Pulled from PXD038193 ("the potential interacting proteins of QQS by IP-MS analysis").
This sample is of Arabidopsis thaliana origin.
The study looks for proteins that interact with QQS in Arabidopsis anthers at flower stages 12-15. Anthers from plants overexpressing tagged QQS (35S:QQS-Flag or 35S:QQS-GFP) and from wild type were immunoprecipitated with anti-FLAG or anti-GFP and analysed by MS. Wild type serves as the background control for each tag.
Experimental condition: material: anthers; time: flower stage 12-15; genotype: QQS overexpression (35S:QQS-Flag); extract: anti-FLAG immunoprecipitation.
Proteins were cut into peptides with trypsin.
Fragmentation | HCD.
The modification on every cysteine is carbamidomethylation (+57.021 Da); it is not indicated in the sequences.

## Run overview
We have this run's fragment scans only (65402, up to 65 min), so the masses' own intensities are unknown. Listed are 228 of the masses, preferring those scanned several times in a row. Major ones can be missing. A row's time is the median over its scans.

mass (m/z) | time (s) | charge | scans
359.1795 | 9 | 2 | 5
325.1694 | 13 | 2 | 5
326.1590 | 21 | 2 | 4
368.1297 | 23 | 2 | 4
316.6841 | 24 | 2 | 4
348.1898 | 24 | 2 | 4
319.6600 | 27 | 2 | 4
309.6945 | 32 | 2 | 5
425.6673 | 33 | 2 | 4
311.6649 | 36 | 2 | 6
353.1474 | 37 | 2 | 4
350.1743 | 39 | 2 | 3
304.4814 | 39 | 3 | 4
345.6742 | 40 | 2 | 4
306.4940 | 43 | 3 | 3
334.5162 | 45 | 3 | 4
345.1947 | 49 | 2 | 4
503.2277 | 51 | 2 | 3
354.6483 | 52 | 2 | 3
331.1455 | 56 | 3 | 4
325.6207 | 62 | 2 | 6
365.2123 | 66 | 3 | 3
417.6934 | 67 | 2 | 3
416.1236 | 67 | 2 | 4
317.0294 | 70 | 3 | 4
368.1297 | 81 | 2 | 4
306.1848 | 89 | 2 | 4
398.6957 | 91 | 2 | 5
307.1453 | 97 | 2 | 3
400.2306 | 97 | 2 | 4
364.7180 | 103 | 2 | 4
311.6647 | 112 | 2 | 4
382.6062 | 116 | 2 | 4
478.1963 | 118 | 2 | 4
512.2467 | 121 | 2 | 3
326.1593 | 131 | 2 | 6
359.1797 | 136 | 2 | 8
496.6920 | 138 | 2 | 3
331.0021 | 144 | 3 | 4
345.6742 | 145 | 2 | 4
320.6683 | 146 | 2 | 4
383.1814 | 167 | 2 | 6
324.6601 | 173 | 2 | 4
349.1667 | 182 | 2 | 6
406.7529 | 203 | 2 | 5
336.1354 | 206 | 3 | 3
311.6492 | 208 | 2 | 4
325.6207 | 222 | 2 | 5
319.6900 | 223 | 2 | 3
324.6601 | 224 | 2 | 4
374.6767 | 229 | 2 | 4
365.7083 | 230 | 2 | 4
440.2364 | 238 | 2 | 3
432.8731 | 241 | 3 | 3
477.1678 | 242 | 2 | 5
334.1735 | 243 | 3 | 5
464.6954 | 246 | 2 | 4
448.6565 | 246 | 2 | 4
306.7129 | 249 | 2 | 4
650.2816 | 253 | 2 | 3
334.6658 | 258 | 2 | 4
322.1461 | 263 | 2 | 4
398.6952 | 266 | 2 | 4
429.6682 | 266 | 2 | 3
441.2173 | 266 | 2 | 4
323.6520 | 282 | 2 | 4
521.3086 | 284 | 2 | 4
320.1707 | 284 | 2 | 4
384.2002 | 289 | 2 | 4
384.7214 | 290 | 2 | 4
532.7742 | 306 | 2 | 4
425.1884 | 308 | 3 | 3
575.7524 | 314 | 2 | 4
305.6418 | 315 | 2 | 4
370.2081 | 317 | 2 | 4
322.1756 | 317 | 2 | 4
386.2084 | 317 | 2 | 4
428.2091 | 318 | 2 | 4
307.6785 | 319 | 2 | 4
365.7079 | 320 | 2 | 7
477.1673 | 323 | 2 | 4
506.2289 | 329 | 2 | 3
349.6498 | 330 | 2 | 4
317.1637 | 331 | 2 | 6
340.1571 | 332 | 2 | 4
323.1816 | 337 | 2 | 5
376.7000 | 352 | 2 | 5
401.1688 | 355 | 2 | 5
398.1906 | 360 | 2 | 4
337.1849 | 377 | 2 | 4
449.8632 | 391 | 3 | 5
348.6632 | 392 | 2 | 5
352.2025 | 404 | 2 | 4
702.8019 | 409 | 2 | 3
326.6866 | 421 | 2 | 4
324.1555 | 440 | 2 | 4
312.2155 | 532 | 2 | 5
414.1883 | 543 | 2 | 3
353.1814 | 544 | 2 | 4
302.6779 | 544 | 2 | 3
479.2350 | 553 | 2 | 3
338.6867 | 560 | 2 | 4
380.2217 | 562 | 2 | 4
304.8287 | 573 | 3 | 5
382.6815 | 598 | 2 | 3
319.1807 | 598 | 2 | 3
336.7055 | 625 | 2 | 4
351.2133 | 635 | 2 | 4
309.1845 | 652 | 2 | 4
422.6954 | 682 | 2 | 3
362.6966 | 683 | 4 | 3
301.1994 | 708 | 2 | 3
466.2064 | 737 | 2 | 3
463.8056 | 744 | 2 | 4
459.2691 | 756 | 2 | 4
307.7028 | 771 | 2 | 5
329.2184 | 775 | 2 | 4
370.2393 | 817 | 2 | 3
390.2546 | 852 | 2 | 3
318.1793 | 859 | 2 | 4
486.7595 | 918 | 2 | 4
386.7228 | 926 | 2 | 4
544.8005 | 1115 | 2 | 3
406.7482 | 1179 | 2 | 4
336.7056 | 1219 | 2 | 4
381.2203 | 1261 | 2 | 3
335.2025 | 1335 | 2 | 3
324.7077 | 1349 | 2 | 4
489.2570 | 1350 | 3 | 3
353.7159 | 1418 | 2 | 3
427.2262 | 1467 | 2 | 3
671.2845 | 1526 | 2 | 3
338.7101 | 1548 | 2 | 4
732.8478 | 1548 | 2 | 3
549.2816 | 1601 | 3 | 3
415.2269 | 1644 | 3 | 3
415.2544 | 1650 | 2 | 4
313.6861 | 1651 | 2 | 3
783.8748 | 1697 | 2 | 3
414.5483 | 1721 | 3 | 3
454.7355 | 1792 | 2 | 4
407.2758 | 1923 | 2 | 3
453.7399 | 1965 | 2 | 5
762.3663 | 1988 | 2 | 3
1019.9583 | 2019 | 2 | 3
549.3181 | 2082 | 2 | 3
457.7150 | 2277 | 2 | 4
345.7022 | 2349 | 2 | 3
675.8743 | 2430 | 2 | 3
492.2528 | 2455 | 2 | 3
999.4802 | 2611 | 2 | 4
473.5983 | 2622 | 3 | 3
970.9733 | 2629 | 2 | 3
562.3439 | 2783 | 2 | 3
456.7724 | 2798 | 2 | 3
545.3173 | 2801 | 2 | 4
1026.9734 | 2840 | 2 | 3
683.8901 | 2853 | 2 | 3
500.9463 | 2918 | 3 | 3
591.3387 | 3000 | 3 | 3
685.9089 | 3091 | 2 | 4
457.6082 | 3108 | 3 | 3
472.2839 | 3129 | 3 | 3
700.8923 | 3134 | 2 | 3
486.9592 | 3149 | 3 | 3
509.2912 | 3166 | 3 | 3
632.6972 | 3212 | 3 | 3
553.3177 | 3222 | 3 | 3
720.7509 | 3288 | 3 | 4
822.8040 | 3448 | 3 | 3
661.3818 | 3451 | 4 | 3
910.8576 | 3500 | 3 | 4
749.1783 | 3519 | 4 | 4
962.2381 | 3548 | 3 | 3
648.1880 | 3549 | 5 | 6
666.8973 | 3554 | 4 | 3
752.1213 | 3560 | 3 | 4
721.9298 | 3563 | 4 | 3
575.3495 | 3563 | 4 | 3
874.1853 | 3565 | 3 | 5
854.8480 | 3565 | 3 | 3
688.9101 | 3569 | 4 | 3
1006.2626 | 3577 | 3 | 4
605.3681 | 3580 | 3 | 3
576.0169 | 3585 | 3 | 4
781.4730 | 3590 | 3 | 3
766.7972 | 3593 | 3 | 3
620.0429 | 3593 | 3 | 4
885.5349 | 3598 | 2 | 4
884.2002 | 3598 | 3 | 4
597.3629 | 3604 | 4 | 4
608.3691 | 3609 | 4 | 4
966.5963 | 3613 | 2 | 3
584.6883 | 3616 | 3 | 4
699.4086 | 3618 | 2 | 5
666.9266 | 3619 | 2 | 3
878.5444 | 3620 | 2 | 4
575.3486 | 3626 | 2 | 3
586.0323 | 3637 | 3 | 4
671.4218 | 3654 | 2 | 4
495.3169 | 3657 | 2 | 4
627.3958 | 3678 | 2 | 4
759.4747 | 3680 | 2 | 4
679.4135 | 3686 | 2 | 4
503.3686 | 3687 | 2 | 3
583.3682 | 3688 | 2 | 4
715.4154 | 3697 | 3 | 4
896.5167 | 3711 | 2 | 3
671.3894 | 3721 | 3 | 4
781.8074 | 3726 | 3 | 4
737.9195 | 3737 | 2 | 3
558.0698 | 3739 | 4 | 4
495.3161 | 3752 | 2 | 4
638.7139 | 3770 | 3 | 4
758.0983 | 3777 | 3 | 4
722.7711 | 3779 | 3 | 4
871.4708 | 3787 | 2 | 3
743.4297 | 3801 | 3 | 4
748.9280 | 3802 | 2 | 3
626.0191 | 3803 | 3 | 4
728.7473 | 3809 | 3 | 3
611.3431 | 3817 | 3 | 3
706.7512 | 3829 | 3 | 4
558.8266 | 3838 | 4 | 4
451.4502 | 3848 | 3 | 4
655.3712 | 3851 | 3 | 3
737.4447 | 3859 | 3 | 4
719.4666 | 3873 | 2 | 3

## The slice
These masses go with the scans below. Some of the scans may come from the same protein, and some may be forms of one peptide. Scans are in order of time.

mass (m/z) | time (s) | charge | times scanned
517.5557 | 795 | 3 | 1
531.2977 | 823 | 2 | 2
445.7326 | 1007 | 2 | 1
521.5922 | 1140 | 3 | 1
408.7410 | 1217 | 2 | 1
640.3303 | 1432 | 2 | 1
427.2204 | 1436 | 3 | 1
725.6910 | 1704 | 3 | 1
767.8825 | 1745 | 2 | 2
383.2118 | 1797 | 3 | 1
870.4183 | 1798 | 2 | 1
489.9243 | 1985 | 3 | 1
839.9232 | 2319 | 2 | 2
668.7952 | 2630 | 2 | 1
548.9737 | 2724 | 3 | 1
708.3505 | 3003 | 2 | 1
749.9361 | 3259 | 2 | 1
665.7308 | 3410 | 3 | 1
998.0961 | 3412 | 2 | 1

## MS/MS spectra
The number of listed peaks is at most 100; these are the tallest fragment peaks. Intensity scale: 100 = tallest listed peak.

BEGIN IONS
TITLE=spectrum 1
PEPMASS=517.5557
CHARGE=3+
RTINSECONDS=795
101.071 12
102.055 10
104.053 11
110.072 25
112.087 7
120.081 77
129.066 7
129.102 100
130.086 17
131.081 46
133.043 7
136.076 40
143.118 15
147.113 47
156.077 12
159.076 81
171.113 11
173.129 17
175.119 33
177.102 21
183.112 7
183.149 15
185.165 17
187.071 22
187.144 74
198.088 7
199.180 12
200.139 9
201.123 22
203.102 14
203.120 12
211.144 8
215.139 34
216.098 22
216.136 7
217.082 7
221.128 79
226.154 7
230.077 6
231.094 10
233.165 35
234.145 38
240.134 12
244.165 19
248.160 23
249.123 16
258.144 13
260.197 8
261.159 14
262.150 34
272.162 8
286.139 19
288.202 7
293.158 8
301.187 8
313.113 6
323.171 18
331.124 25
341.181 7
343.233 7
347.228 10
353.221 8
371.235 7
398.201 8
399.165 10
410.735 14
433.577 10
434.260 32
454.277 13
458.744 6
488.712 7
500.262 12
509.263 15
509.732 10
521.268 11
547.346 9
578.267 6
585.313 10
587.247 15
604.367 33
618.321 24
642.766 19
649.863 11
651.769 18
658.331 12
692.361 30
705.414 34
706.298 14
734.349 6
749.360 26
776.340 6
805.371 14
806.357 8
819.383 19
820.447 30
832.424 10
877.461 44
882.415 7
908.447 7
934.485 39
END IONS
Fragment matches:
* 147.11 = y1 +K
* 244.17 = y2 +P
* 301.19 = y3 +G
* 521.27 = y5 +GY
* 658.33 = y6 +H
* 398.20 = y7 2+ +H
* 882.42 = y8 +S
* 587.25 = y10 2+ +CM
* 651.77 = y11 2+ +E
* 249.12 = b2 +TF
* 129.10 = y1-H2O
* 130.09 = y1-NH3
* 226.15 = y2-H2O
* 642.77 = y11-H2O 2+
* 221.13 = a2
* 102.06 = E immonium
* 104.05 = M immonium
* 110.07 = H immonium
* 120.08 = F immonium
* 133.04 = C(cam) immonium
* 136.08 = Y immonium
Peptide: TFECMSHHGYGPK (0.99)

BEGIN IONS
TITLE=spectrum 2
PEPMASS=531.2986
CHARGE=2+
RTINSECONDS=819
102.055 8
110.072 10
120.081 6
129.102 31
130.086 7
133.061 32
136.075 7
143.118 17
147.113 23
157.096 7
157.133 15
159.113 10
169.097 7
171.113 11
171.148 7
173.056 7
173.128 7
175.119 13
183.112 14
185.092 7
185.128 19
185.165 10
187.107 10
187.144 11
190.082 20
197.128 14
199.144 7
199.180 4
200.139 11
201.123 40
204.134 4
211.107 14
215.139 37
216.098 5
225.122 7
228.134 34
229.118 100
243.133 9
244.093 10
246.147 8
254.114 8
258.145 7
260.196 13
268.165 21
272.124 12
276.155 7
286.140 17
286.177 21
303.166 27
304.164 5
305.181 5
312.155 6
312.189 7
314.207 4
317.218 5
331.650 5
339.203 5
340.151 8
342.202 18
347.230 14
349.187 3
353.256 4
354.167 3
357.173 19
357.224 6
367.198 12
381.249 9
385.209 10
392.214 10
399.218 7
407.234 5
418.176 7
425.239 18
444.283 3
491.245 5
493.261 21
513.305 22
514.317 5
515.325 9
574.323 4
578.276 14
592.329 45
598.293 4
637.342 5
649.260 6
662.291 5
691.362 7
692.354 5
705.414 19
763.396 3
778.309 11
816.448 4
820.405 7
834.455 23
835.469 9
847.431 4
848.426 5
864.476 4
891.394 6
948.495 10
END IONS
Fragment matches:
* 147.11 = y1 +K
* 305.18 = y3 +GT
* 392.21 = y4 +S
* 493.26 = y5 +T
* 592.33 = y6 +V
* 705.41 = y7 +I
* 834.46 = y8 +E
* 948.50 = y9 +N
* 228.13 = b2 +LN
* 357.17 = b3 +E
* 129.10 = y1-H2O
* 130.09 = y1-NH3
* 574.32 = y6-H2O
* 816.45 = y8-H2O
* 211.11 = b2-NH3
* 340.15 = b3-NH3
* 200.14 = a2
* 314.21 = int(IVT)
* 342.20 = int(EIV)
* 102.06 = E immonium
Peptide: LNEIVTSGTK (0.99)

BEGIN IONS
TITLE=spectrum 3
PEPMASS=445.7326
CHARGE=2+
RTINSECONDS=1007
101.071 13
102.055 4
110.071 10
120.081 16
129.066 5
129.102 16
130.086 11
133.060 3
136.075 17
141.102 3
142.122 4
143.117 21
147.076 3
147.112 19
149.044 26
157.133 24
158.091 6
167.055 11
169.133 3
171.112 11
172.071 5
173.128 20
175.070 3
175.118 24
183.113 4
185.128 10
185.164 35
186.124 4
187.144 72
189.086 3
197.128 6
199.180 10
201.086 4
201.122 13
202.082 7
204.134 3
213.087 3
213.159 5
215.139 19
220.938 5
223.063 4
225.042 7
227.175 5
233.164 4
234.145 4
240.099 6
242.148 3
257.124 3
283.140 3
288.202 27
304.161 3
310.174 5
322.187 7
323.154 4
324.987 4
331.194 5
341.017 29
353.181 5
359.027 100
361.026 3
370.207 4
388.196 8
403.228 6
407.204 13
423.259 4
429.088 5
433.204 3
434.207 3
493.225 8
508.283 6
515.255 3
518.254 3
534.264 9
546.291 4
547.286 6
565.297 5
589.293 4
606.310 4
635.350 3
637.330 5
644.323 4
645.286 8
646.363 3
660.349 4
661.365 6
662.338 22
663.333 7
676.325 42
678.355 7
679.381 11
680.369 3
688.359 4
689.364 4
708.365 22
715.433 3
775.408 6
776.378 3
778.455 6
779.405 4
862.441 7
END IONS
Fragment matches:
* 175.12 = y1 +R
* 288.20 = y2 +L
* 403.23 = y3 +D
* 518.25 = y4 +D
* 589.29 = y5 +A
* 676.33 = y6 +S
* 215.14 = b2 +TL
* 158.09 = y1-NH3
* 197.13 = b2-H2O
* 187.14 = a2
Peptide: TLSADDLR (0.99)

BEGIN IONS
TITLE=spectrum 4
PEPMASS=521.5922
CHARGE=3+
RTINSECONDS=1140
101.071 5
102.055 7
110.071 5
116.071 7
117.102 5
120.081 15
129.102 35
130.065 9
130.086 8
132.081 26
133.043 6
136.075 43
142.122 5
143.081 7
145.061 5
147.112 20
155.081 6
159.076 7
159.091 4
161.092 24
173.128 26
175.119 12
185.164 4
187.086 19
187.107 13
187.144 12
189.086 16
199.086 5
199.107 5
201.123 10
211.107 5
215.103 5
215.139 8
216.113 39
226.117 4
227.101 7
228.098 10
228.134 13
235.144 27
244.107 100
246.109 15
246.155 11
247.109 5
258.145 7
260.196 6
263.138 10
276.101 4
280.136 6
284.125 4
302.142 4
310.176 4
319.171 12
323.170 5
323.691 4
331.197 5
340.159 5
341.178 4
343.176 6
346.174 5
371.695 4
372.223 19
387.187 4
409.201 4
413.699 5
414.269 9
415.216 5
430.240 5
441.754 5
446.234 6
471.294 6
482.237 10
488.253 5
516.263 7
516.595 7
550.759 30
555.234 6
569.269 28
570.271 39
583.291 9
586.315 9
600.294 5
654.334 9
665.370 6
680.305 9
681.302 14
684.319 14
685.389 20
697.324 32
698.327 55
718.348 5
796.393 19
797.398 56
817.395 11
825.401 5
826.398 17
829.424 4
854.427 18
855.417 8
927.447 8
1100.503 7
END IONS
Fragment matches:
* 175.12 = y1 +R
* 246.16 = y2 +A
* 446.23 = y4 +AE
* 583.29 = y5 +H
* 654.33 = y6 +A
* 817.40 = y7 +Y
* 409.20 = y7 2+
* 1100.50 = y10 +GPE
* 550.76 = y10 2+
* 600.29 = y11 2+ +V
* 263.14 = b2 +VY
* 346.17 = b3-H2O
* 235.14 = a2
* 102.06 = E immonium
* 110.07 = H immonium
* 136.08 = Y immonium
Peptide: VYTVGPEYAHAEAR (0.99)
Probable second peptide in the scan: TGSIVDVPAGK, 2+, precursor 522.29. Ions: y1 147.11, b2 159.08, b3 246.11, y4 372.22, y5 471.29, y6 586.32, y7 685.39

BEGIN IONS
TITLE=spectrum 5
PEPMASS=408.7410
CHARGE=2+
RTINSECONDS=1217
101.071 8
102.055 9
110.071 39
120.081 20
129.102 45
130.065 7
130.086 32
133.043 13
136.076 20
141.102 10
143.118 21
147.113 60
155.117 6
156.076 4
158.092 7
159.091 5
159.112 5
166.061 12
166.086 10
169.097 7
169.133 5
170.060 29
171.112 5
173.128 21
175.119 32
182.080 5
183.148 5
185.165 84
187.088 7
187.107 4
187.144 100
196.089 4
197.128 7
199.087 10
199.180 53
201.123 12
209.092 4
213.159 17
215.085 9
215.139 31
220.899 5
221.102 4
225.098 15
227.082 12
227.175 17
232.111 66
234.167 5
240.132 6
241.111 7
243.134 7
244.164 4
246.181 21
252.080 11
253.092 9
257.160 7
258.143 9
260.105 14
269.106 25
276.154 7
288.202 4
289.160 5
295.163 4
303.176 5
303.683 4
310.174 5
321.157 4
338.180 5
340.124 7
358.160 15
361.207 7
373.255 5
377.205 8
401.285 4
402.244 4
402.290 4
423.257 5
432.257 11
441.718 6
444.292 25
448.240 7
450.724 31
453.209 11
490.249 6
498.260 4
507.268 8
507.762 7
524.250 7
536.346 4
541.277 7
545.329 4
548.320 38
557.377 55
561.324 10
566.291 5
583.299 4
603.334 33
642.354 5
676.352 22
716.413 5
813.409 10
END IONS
Fragment matches:
* 175.12 = y1 +R
* 373.26 = y3 +VV
* 444.29 = y4 +A
* 557.38 = y5 +I
* 260.11 = b2 +CV
* 158.09 = y1-NH3
* 257.16 = y2-NH3
* 133.04 = a1
* 232.11 = a2
Peptide: CVIAVVR (0.98)
Probable second peptide in the scan: LVLSHDLATEK, 3+, precursor 409.23. Ions: y1 147.11, b2 213.16, y2 276.15, y3 377.21, y4 448.24, y5 561.32, y6 676.35, y7 813.41

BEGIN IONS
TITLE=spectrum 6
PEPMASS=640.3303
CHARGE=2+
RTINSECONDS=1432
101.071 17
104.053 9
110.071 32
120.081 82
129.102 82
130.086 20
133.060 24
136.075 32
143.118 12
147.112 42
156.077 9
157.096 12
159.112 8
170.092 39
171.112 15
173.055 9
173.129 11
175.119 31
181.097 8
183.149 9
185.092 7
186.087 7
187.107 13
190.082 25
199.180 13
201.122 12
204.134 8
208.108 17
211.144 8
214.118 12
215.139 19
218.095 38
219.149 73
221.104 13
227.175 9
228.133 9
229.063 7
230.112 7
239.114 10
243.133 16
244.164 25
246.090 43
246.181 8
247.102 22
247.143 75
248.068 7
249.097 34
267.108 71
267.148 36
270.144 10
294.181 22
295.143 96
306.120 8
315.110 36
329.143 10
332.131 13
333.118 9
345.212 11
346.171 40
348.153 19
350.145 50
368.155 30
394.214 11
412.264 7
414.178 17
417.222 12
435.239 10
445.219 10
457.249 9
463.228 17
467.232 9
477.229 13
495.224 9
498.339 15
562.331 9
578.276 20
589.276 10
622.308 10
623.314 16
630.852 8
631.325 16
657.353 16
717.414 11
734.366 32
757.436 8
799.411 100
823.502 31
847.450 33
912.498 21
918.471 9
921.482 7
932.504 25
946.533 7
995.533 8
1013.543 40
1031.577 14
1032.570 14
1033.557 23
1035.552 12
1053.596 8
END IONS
Fragment matches:
* 175.12 = y1 +R
* 589.28 = y5
* 295.14 = y5 2+
* 799.41 = y7 +PI
* 912.50 = y8 +L
* 1013.54 = y9 +T
* 267.11 = b2 +EH
* 368.16 = b3 +T
* 995.53 = y9-H2O
* 249.10 = b2-H2O
* 350.15 = b3-H2O
* 463.23 = b4-H2O
* 239.11 = a2
* 631.33 = p-H2O 2+
* 104.05 = M immonium
* 110.07 = H immonium
Peptide: EHTLPIMGPER (0.99)

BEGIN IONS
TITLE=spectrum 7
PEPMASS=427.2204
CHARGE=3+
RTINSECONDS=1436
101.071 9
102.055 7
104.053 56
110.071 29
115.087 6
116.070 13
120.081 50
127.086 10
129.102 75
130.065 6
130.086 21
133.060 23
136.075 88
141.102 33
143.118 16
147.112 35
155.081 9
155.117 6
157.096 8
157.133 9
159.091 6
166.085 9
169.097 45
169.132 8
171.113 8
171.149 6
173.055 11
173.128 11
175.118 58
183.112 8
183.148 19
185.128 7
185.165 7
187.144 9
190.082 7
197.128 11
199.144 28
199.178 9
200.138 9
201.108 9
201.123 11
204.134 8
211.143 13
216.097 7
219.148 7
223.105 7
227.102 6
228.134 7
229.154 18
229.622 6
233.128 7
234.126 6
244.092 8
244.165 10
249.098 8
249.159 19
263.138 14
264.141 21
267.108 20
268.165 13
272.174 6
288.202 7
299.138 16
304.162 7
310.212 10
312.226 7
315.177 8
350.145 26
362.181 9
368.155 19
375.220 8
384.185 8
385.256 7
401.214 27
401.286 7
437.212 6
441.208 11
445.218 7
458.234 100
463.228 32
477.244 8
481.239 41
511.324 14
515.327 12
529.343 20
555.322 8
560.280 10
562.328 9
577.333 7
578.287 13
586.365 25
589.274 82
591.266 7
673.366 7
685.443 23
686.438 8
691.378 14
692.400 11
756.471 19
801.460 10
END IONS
Same neutral mass as scan 6, at another charge and at about the same time. Shared peaks include that scan's b2, b3, y1 and y5.
Fragment matches:
* 175.12 = y1 +R
* 304.16 = y2 +E
* 401.21 = y3 +P
* 201.11 = y3 2+
* 458.23 = y4 +G
* 229.62 = y4 2+
* 589.27 = y5 +M
* 267.11 = b2 +EH
* 368.16 = b3 +T
* 481.24 = b4 +L
* 578.29 = b5 +P
* 691.38 = b6 +I
* 384.19 = y3-NH3
* 441.21 = y4-NH3
* 249.10 = b2-H2O
* 350.15 = b3-H2O
* 463.23 = b4-H2O
* 560.28 = b5-H2O
* 673.37 = b6-H2O
* 102.06 = a1
* 104.05 = M immonium
* 110.07 = H immonium
Peptide: EHTLPIMGPER (0.99)

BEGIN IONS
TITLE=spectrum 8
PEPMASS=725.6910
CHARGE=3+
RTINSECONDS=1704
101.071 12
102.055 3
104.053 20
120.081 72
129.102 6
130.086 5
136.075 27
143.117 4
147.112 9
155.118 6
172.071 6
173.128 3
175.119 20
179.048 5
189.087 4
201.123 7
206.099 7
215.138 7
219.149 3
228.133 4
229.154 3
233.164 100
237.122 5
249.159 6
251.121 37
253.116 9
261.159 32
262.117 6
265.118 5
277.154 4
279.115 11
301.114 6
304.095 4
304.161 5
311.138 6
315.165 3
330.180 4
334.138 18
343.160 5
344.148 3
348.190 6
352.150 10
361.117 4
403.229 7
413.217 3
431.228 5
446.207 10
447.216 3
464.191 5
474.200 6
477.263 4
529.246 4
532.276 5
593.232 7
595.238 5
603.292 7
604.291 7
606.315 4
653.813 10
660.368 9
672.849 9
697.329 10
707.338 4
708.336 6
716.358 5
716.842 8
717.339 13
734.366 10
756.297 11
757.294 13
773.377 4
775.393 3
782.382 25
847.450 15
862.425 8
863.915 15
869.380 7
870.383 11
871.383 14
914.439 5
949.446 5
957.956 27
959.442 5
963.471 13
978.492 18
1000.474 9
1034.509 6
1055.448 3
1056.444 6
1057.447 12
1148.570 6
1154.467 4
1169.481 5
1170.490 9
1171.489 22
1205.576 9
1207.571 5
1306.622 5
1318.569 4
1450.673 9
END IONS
Fragment matches:
* 175.12 = y1 +R
* 304.16 = y2 +E
* 403.23 = y3 +V
* 532.28 = y4 +E
* 660.37 = y5 +K
* 775.39 = y6 +D
* 862.43 = y7 +S
* 963.47 = y8 +T
* 1034.51 = y9 +A
* 1205.58 = y11 +GN
* 603.29 = y11 2+
* 1306.62 = y12 +T
* 653.81 = y12 2+
* 697.33 = y13 2+ +S
* 1450.67 = y14 +G
* 782.38 = y15 2+ +L
* 863.92 = y16 2+ +Y
* 914.44 = y17 2+ +T
* 957.96 = y18 2+ +S
* 261.16 = b2 +FI
* 348.19 = b3 +S
* 716.84 = y14-H2O 2+
* 773.38 = y15-H2O 2+
* 949.45 = y18-NH3 2+
* 330.18 = b3-H2O
* 431.23 = b4-H2O
* 233.16 = a2
* 172.07 = int(GN)
* 173.13 = int(IS-CO)
* 189.09 = int(ST)
* 201.12 = int(IS)
* 237.12 = int(TY-CO)
* 249.16 = int(YL-CO)
* 265.12 = int(TY)
* 277.15 = int(YL)
* 334.14 = int(STY-H2O)
* 352.15 = int(STY)
* 102.06 = E immonium
* 120.08 = F immonium
* 136.08 = Y immonium
* 717.34 = y14-H2O 2+ isotope
Peptide: FISTYLGSTGNATSDKEVER (0.99)
Probable second peptide in the scan: MFNGELYEECR, 2+, precursor 724.30. Ions: b2 279.12, y3 464.19, y4 593.23, y5 756.30, y6 869.38, y8 1055.45, y9 1169.48

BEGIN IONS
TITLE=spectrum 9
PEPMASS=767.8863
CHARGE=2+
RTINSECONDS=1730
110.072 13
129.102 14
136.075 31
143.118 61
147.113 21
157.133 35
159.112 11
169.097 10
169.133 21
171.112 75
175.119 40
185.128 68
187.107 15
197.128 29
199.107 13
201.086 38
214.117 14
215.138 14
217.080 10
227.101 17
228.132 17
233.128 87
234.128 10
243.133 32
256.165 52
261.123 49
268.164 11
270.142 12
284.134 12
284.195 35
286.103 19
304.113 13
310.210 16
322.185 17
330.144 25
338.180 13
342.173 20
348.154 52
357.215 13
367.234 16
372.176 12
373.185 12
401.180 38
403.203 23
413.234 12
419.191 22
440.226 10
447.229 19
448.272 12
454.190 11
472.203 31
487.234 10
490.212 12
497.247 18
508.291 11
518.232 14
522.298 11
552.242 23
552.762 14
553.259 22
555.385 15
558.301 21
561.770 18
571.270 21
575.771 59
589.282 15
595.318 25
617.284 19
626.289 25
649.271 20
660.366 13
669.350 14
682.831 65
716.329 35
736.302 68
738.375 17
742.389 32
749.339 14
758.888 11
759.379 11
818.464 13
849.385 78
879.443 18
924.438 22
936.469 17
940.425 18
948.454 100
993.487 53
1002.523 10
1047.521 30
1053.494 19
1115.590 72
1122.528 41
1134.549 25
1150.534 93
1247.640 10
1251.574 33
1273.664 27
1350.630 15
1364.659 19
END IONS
Fragment matches:
* 175.12 = y1 +R
* 338.18 = y2 +Y
* 508.29 = y4 +GI
* 595.32 = y5 +S
* 742.39 = y6 +F
* 879.44 = y7 +H
* 440.23 = y7 2+
* 936.47 = y8 +G
* 993.49 = y9 +G
* 497.25 = y9 2+
* 1122.53 = y10 +E
* 561.77 = y10 2+
* 1251.57 = y11 +E
* 626.29 = y11 2+
* 1364.66 = y12 +L
* 682.83 = y12 2+
* 171.11 = b2 +AV
* 284.20 = b3 +L
* 413.23 = b4 +E
* 552.76 = y10-H2O 2+
* 553.26 = y10-NH3 2+
* 617.28 = y11-H2O 2+
* 143.12 = a2
* 759.38 = p-NH3 2+
* 372.18 = int(LEE)
* 110.07 = H immonium
* 136.08 = Y immonium
Peptide: AVLEEGGHFSGIYR (0.99)

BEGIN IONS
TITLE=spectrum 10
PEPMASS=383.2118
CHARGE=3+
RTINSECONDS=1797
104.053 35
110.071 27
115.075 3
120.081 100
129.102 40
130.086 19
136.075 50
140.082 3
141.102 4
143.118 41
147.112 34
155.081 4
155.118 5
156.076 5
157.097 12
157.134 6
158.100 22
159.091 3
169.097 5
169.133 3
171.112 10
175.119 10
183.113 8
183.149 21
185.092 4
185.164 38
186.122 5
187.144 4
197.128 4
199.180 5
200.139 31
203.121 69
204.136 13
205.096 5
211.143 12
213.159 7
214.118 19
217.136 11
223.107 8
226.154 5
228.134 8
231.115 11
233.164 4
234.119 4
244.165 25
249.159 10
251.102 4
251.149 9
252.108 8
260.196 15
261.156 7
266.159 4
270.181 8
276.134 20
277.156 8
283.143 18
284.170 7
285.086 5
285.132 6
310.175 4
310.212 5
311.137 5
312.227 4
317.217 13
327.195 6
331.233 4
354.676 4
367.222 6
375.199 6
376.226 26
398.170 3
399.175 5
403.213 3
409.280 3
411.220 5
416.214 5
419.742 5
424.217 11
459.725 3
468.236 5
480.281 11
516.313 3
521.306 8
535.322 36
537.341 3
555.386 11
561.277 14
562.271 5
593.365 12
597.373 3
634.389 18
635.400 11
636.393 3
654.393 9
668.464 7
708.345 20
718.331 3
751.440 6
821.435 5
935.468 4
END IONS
Fragment matches:
* 147.11 = y1 +K
* 310.18 = y2 +Y
* 424.22 = y3 +N
* 561.28 = y4 +H
* 708.35 = y5 +F
* 354.68 = y5 2+
* 821.44 = y6 +L
* 411.22 = y6 2+
* 935.47 = y7 +N
* 468.24 = y7 2+
* 213.16 = b2 +LV
* 129.10 = y1-H2O
* 130.09 = y1-NH3
* 459.73 = y7-NH3 2+
* 185.16 = a2
* 375.20 = int(NLF)
* 399.18 = int(FHN)
* 110.07 = H immonium
* 120.08 = F immonium
* 136.08 = Y immonium
Peptide: LVNLFHNYK (0.99)

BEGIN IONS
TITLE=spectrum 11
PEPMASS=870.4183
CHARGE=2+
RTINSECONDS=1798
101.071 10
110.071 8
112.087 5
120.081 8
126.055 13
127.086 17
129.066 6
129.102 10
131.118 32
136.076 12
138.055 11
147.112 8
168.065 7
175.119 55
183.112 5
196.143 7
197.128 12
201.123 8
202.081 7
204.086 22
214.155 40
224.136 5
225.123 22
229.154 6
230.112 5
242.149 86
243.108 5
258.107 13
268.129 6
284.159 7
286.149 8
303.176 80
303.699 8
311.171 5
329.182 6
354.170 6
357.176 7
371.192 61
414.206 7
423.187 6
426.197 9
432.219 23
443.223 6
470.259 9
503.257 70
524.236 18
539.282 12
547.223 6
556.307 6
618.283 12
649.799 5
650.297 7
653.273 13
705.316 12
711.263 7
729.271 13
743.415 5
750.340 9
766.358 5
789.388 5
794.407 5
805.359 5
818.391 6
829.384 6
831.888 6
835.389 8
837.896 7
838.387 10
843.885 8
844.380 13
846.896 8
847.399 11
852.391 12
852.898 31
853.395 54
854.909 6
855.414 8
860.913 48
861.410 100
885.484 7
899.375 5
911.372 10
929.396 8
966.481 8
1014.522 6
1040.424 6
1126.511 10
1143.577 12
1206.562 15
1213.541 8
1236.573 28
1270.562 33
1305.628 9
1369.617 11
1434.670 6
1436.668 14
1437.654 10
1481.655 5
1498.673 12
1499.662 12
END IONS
Fragment matches:
* 147.11 = y1 +K
* 423.19 = y3 +M(ox)E
* 524.24 = y4 +T
* 653.27 = y5 +E
* 766.36 = y6 +L
* 853.40 = y7 +S
* 966.48 = y8 +L
* 1126.51 = y9 +C
* 1213.54 = y10 +S
* 1270.56 = y11 +G
* 1498.67 = y13 +EV
* 242.15 = b2 +LQ
* 371.19 = b3 +E
* 470.26 = b4 +V
* 129.10 = y1-H2O
* 835.39 = y7-H2O
* 1206.56 = y11-CH4SO
* 1305.63 = y12-CH4SO
* 1434.67 = y13-CH4SO
* 1481.66 = y13-NH3
* 805.36 = y14-NH3 2+
* 224.14 = b2-H2O
* 225.12 = b2-NH3
* 214.16 = a2
* 861.41 = p-H2O 2+
* 357.18 = int(QEV)
* 101.07 = Q immonium
Peptide: LQEVGSCLSLETM(ox)EK (0.99)

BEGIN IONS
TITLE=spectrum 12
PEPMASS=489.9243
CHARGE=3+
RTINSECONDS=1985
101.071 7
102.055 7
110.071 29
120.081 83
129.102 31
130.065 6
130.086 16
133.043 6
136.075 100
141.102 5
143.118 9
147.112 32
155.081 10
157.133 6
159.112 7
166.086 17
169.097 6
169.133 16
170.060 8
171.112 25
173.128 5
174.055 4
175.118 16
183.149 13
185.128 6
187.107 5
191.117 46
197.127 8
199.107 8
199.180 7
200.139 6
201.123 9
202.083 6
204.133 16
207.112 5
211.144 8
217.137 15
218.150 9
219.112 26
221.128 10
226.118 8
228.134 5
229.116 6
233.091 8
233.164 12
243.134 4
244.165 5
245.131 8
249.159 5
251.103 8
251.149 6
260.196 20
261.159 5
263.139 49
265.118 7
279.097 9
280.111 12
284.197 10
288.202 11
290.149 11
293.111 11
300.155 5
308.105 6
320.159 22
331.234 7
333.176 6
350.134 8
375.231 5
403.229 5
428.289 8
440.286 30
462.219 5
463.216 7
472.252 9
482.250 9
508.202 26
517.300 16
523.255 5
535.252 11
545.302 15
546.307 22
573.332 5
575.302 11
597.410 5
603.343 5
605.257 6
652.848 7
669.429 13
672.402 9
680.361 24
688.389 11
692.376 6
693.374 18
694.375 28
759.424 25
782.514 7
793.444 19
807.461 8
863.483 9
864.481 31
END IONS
Fragment matches:
* 147.11 = y1 +K
* 260.20 = y2 +L
* 482.25 = y8 2+
* 652.85 = y11 2+ +DLL
* 279.10 = b2 +YD
* 129.10 = y1-H2O
* 130.09 = y1-NH3
* 251.10 = a2
* 110.07 = H immonium
* 136.08 = Y immonium
Peptide: YDLLHNSHLDLK (0.99)

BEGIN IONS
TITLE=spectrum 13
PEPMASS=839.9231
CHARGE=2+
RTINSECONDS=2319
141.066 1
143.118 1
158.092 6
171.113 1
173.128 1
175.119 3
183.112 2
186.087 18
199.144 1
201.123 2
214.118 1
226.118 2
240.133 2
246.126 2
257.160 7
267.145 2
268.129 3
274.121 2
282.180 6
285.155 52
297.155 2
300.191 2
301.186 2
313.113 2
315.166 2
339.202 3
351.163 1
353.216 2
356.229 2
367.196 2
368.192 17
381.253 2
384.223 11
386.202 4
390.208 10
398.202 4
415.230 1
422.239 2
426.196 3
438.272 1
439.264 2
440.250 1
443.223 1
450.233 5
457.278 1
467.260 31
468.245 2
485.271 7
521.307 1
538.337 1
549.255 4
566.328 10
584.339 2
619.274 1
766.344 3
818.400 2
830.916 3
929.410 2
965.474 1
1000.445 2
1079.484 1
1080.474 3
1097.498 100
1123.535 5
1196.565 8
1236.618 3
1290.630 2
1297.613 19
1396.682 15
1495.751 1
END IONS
Fragment matches:
* 175.12 = y1 +R
* 818.40 = y7
* 965.47 = y8 +F
* 1123.54 = y10 +GT
* 1236.62 = y11 +I
* 186.09 = b2 +QG
* 443.22 = b5 +SGI
* 313.11 = b4-NH3
* 426.20 = b5-NH3
* 158.09 = a2
* 415.23 = a5
* 830.92 = p-H2O 2+
Peptide: QGSGIIGTFGQSEELR (0.90)

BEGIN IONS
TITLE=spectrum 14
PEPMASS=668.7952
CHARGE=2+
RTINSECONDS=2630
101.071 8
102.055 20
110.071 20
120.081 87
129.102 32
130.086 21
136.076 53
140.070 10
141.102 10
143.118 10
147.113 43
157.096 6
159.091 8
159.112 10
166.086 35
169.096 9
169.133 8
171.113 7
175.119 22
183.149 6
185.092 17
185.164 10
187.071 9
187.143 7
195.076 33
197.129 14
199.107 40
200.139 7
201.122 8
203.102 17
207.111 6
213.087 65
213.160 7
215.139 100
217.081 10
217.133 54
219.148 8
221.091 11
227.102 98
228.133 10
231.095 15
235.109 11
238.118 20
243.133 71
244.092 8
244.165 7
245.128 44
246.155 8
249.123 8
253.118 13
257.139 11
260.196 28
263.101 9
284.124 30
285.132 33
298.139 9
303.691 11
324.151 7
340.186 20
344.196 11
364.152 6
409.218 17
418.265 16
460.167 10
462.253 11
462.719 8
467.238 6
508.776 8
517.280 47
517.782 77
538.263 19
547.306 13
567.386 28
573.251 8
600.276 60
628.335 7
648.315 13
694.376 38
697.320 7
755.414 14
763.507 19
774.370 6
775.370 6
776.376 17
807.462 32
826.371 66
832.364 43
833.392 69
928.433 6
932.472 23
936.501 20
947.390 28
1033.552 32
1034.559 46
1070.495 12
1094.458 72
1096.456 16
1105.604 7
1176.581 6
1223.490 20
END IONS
Fragment matches:
* 175.12 = y1 +R
* 246.16 = y2 +A
* 409.22 = y3 +Y
* 538.26 = y4 +E
* 832.36 = y6 +YM
* 947.39 = y7 +D
* 1094.46 = y8 +F
* 1223.49 = y9 +E
* 243.13 = b2 +IE
* 215.14 = a2
* 364.15 = int(EYA)
* 102.06 = E immonium
* 120.08 = F immonium
* 136.08 = Y immonium
Peptide: IEFDYMEYAR (0.99)
Probable second peptide in the scan: HFSLDPEPFVGGAGESDIK, 3+, precursor 667.99. Ions: y1 147.11, y2 260.20, b2 285.13, y4 462.25, b5 600.28, y6 648.32, y8 776.38, b7 826.37, y9 833.39, y10 932.47, b9 1070.50, y12 1176.58

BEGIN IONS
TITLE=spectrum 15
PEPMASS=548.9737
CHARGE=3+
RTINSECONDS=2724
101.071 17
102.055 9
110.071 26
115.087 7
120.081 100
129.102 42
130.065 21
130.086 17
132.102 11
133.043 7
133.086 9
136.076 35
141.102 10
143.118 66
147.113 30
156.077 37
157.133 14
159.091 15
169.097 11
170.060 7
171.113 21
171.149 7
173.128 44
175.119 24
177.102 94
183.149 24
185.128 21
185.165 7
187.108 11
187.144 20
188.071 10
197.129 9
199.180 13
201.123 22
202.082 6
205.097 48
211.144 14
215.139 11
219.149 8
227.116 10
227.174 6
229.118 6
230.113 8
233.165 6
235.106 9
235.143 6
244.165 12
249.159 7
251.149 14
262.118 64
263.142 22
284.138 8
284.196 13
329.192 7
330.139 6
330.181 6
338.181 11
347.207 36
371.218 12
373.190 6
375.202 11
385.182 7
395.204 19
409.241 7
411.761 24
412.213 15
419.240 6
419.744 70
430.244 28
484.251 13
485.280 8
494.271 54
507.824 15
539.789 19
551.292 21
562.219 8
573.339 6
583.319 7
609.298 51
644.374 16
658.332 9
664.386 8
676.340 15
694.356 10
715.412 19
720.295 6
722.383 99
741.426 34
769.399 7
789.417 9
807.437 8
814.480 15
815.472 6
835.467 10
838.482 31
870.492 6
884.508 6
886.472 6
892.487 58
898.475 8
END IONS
Fragment matches:
* 147.11 = y1 +K
* 430.24 = y3 +PW
* 644.37 = y5 +TL
* 741.43 = y6 +P
* 371.22 = y6 2+
* 838.48 = y7 +P
* 419.74 = y7 2+
* 169.10 = b2 +AP
* 419.24 = b4 +HL
* 694.36 = b7 +SST
* 807.44 = b8 +L
* 129.10 = y1-H2O
* 130.09 = y1-NH3
* 676.34 = b7-H2O
* 789.42 = b8-H2O
* 886.47 = b9-H2O
* 141.10 = a2
* 110.07 = H immonium
* 159.09 = W immonium
Peptide: APHLSSTLPPTLPWK (0.99)
Probable second peptide in the scan: GFGILDVGYR, 2+, precursor 548.79. Ions: y1 175.12, b2 205.10, b3 262.12, y2 338.18, b4 375.20, y3 395.20, y4 494.27, y5 609.30, y6 722.38, y7 835.47, y8 892.49

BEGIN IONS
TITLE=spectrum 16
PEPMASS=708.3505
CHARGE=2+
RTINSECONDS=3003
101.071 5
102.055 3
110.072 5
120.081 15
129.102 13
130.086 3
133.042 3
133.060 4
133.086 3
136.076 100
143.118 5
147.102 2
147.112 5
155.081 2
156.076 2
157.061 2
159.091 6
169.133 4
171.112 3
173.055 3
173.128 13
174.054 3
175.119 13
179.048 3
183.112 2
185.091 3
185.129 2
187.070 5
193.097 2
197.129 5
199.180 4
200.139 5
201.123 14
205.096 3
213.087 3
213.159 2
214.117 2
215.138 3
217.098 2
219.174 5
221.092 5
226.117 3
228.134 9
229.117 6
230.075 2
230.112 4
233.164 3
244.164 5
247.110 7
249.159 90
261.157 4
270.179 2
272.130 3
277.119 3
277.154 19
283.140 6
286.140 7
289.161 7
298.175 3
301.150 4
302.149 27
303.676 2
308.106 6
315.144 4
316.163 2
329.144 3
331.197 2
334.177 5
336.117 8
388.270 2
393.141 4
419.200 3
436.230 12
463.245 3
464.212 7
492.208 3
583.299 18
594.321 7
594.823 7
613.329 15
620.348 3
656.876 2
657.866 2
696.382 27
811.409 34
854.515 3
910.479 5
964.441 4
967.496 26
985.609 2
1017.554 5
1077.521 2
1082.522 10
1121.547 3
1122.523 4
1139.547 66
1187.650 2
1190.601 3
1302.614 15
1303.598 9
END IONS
Fragment matches:
* 175.12 = y1 +R
* 289.16 = y2 +N
* 436.23 = y3 +F
* 583.30 = y4 +F
* 696.38 = y5 +L
* 811.41 = y6 +D
* 910.48 = y7 +V
* 967.50 = y8 +G
* 1082.52 = y9 +D
* 1139.55 = y10 +G
* 1302.61 = y11 +Y
* 277.15 = b2 +IY
* 334.18 = b3 +G
* 419.20 = y3-NH3
* 1121.55 = y10-H2O
* 1122.52 = y10-NH3
* 316.16 = b3-H2O
* 249.16 = a2
* 173.06 = int(GD)
* 193.10 = int(YG-CO)
* 201.12 = int(DL-CO)
* 221.09 = int(YG)
* 229.12 = int(DL)
* 230.08 = int(GDG)
* 329.14 = int(GDGV)
* 336.12 = int(YGD)
* 393.14 = int(YGDG)
* 120.08 = F immonium
* 136.08 = Y immonium
Peptide: IYGDGVDLFFNR (0.99)

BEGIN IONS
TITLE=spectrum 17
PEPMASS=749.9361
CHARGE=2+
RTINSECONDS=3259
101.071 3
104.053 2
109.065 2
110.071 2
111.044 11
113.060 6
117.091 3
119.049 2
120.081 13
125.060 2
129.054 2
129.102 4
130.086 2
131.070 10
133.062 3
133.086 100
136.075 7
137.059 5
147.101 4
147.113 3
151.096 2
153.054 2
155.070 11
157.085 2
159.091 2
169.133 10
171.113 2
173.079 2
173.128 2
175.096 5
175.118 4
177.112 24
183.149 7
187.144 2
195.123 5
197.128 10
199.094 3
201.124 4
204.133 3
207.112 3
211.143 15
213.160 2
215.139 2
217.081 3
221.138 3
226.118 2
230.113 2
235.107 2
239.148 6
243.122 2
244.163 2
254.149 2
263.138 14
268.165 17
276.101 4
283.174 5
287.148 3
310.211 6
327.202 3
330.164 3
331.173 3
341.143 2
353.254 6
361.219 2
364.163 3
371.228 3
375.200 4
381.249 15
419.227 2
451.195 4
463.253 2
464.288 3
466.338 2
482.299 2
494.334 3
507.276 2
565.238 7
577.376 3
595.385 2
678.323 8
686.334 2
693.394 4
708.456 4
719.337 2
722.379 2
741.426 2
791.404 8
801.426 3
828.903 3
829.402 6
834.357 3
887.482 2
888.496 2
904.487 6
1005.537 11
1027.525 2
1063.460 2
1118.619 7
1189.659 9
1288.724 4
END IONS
Fragment matches:
* 147.11 = y1 +K
* 204.13 = y2 +G
* 364.16 = y3 +C
* 451.20 = y4 +S
* 565.24 = y5 +N
* 678.32 = y6 +L
* 791.40 = y7 +L
* 904.49 = y8 +L
* 1005.54 = y9 +T
* 1118.62 = y10 +L
* 1189.66 = y11 +A
* 1288.72 = y12 +V
* 693.39 = y13 2+ +P
* 211.14 = b2 +IP
* 310.21 = b3 +V
* 381.25 = b4 +A
* 494.33 = b5 +L
* 595.39 = b6 +T
* 708.46 = b7 +L
* 129.10 = y1-H2O
* 130.09 = y1-NH3
* 183.15 = a2
* 353.25 = a4
* 466.34 = a5
* 741.43 = p-NH3 2+
* 268.17 = int(PVA)
* 482.30 = int(PVALT)
Peptide: IPVALTLLLNSCGK (0.99)

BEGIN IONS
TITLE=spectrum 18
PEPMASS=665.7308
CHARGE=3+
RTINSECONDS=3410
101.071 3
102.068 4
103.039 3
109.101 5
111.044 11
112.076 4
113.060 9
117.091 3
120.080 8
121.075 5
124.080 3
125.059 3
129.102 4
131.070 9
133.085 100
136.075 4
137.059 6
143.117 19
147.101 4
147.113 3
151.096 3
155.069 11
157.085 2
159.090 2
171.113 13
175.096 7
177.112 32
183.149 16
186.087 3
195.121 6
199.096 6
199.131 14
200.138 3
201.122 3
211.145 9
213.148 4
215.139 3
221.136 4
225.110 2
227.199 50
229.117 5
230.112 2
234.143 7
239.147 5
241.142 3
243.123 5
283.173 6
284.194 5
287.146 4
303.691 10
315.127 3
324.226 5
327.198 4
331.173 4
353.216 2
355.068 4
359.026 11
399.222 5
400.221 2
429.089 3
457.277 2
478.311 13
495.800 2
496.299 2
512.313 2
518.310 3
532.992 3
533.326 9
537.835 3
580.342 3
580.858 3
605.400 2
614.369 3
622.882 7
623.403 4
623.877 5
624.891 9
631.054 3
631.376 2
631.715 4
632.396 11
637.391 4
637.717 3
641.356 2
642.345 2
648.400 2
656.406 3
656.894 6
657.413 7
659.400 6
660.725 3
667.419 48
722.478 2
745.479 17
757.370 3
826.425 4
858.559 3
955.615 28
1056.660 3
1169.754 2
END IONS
Fragment matches:
* 147.11 = y1 +K
* 234.14 = y2 +S
* 533.33 = y5 +SLV
* 632.40 = y6 +V
* 745.48 = y7 +L
* 858.56 = y8 +I
* 955.62 = y9 +P
* 478.31 = y9 2+
* 1056.66 = y10 +T
* 1169.75 = y11 +L
* 171.11 = b2 +GL
* 284.19 = b3 +L
* 399.22 = b4 +D
* 512.31 = b5 +L
* 641.36 = b6 +E
* 826.43 = b8 +GQ
* 129.10 = y1-H2O
* 215.14 = y4-NH3 2+
* 143.12 = a2
* 101.07 = Q immonium
Peptide: GLLDLEGQLTPILVSLVSK (0.99)

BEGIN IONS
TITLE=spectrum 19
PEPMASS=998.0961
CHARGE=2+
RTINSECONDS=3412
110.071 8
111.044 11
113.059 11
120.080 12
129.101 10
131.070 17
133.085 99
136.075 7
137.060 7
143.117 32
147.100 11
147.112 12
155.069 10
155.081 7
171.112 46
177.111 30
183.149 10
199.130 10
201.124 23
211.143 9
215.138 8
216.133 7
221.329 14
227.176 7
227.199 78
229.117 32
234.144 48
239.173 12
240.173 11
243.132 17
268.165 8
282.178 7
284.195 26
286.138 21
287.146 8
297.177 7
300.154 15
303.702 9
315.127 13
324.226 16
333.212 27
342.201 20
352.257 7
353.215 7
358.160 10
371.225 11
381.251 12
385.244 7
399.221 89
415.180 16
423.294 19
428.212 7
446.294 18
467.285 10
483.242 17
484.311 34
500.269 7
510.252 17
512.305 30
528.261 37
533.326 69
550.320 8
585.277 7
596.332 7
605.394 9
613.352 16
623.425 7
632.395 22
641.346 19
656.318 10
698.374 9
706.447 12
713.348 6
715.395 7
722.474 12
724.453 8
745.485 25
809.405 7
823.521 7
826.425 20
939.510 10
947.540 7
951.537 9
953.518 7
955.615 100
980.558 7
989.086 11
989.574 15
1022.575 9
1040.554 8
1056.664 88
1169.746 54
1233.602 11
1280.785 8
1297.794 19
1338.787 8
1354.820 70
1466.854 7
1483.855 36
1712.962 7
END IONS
The same neutral mass as scan 18, at another charge and at about the same time. The peaks in common include scan 18's y1, y2, y5, y6, y7, y9, y10 and y11.
Fragment matches:
* 147.11 = y1 +K
* 234.14 = y2 +S
* 333.21 = y3 +V
* 446.29 = y4 +L
* 533.33 = y5 +S
* 632.40 = y6 +V
* 745.49 = y7 +L
* 955.62 = y9 +PI
* 1056.66 = y10 +T
* 1169.75 = y11 +L
* 1297.79 = y12 +Q
* 1354.82 = y13 +G
* 1483.86 = y14 +E
* 171.11 = b2 +GL
* 284.20 = b3 +L
* 399.22 = b4 +D
* 512.31 = b5 +L
* 641.35 = b6 +E
* 698.37 = b7 +G
* 826.43 = b8 +Q
* 939.51 = b9 +L
* 1040.55 = b10 +T
* 129.10 = y1-H2O
* 216.13 = y2-H2O
* 1280.79 = y12-NH3
* 1466.85 = y14-NH3
* 809.41 = b8-NH3
* 143.12 = a2
* 371.23 = a4
* 484.31 = a5
* 613.35 = a6
* 989.09 = p-H2O 2+
* 989.57 = p-NH3 2+
* 183.15 = int(PI-CO)
* 201.12 = int(SL)
* 211.14 = int(PI)
* 215.14 = int(LT)
* 227.18 = int(LL)
* 229.12 = int(LD)
* 243.13 = int(LE)
* 300.15 = int(LEG)
* 315.13 = int(EGQ)
* 324.23 = int(PIL)
* 342.20 = int(LLD)
* 358.16 = int(DLE)
* 415.18 = int(DLEG)
* 423.29 = int(PILV)
* 428.21 = int(LEGQ)
Peptide: GLLDLEGQLTPILVSLVSK (0.99)

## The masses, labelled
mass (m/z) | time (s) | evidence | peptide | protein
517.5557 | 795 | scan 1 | TFECMSHHGYGPK | CK1
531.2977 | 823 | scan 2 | LNEIVTSGTK | VIP1
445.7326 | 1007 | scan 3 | TLSADDLR | CK1
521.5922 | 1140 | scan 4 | VYTVGPEYAHAEAR | VIP1 (or a close relative)
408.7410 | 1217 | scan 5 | CVIAVVR | VIP1
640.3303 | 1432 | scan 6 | EHTLPIMGPER | VIP1 (or a close relative)
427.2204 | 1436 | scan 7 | EHTLPIMGPER | VIP1 (or a close relative)
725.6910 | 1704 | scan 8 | FISTYLGSTGNATSDKEVER | CK1
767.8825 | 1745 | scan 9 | AVLEEGGHFSGIYR | VIP1 (or a close relative)
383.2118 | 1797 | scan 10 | LVNLFHNYK | VIP1
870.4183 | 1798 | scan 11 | LQEVGSCLSLETM(ox)EK | VIP1
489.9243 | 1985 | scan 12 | YDLLHNSHLDLK | VIP1 (or a close relative)
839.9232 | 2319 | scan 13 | QGSGIIGTFGQSEELR | VIP1 (or a close relative)
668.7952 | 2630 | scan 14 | IEFDYMEYAR | CK1
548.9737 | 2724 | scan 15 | APHLSSTLPPTLPWK | VIP1
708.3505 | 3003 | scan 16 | IYGDGVDLFFNR | CK1
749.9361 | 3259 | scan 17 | IPVALTLLLNSCGK | At4g00165
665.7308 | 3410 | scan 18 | GLLDLEGQLTPILVSLVSK | VIP1 (or a close relative)
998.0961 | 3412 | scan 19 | GLLDLEGQLTPILVSLVSK | VIP1 (or a close relative)

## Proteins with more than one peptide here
- Scans 1, 3, 8, 14 and 16: 5 peptides of Probable choline kinase 1 (CK1, Q9M9H6). These scans cover residues 74-85, 91-103, 121-128, 273-292 and 321-330 of its 346 residues.
- Scans 2, 4, 5, 6, 7, 9, 10, 11, 12, 13, 15, 18 and 19: 11 peptides of Inositol hexakisphosphate and diphosphoinositol-pentakisphosphate kinase VIP1 (VIP1, F4J8C6). These scans cover residues 220-233, 322-336, 350-372, 453-466, 561-579, 601-610, 737-748, 974-999 and 1034-1042 of its 1050 residues. 6 of the peptides could also come from a close relative.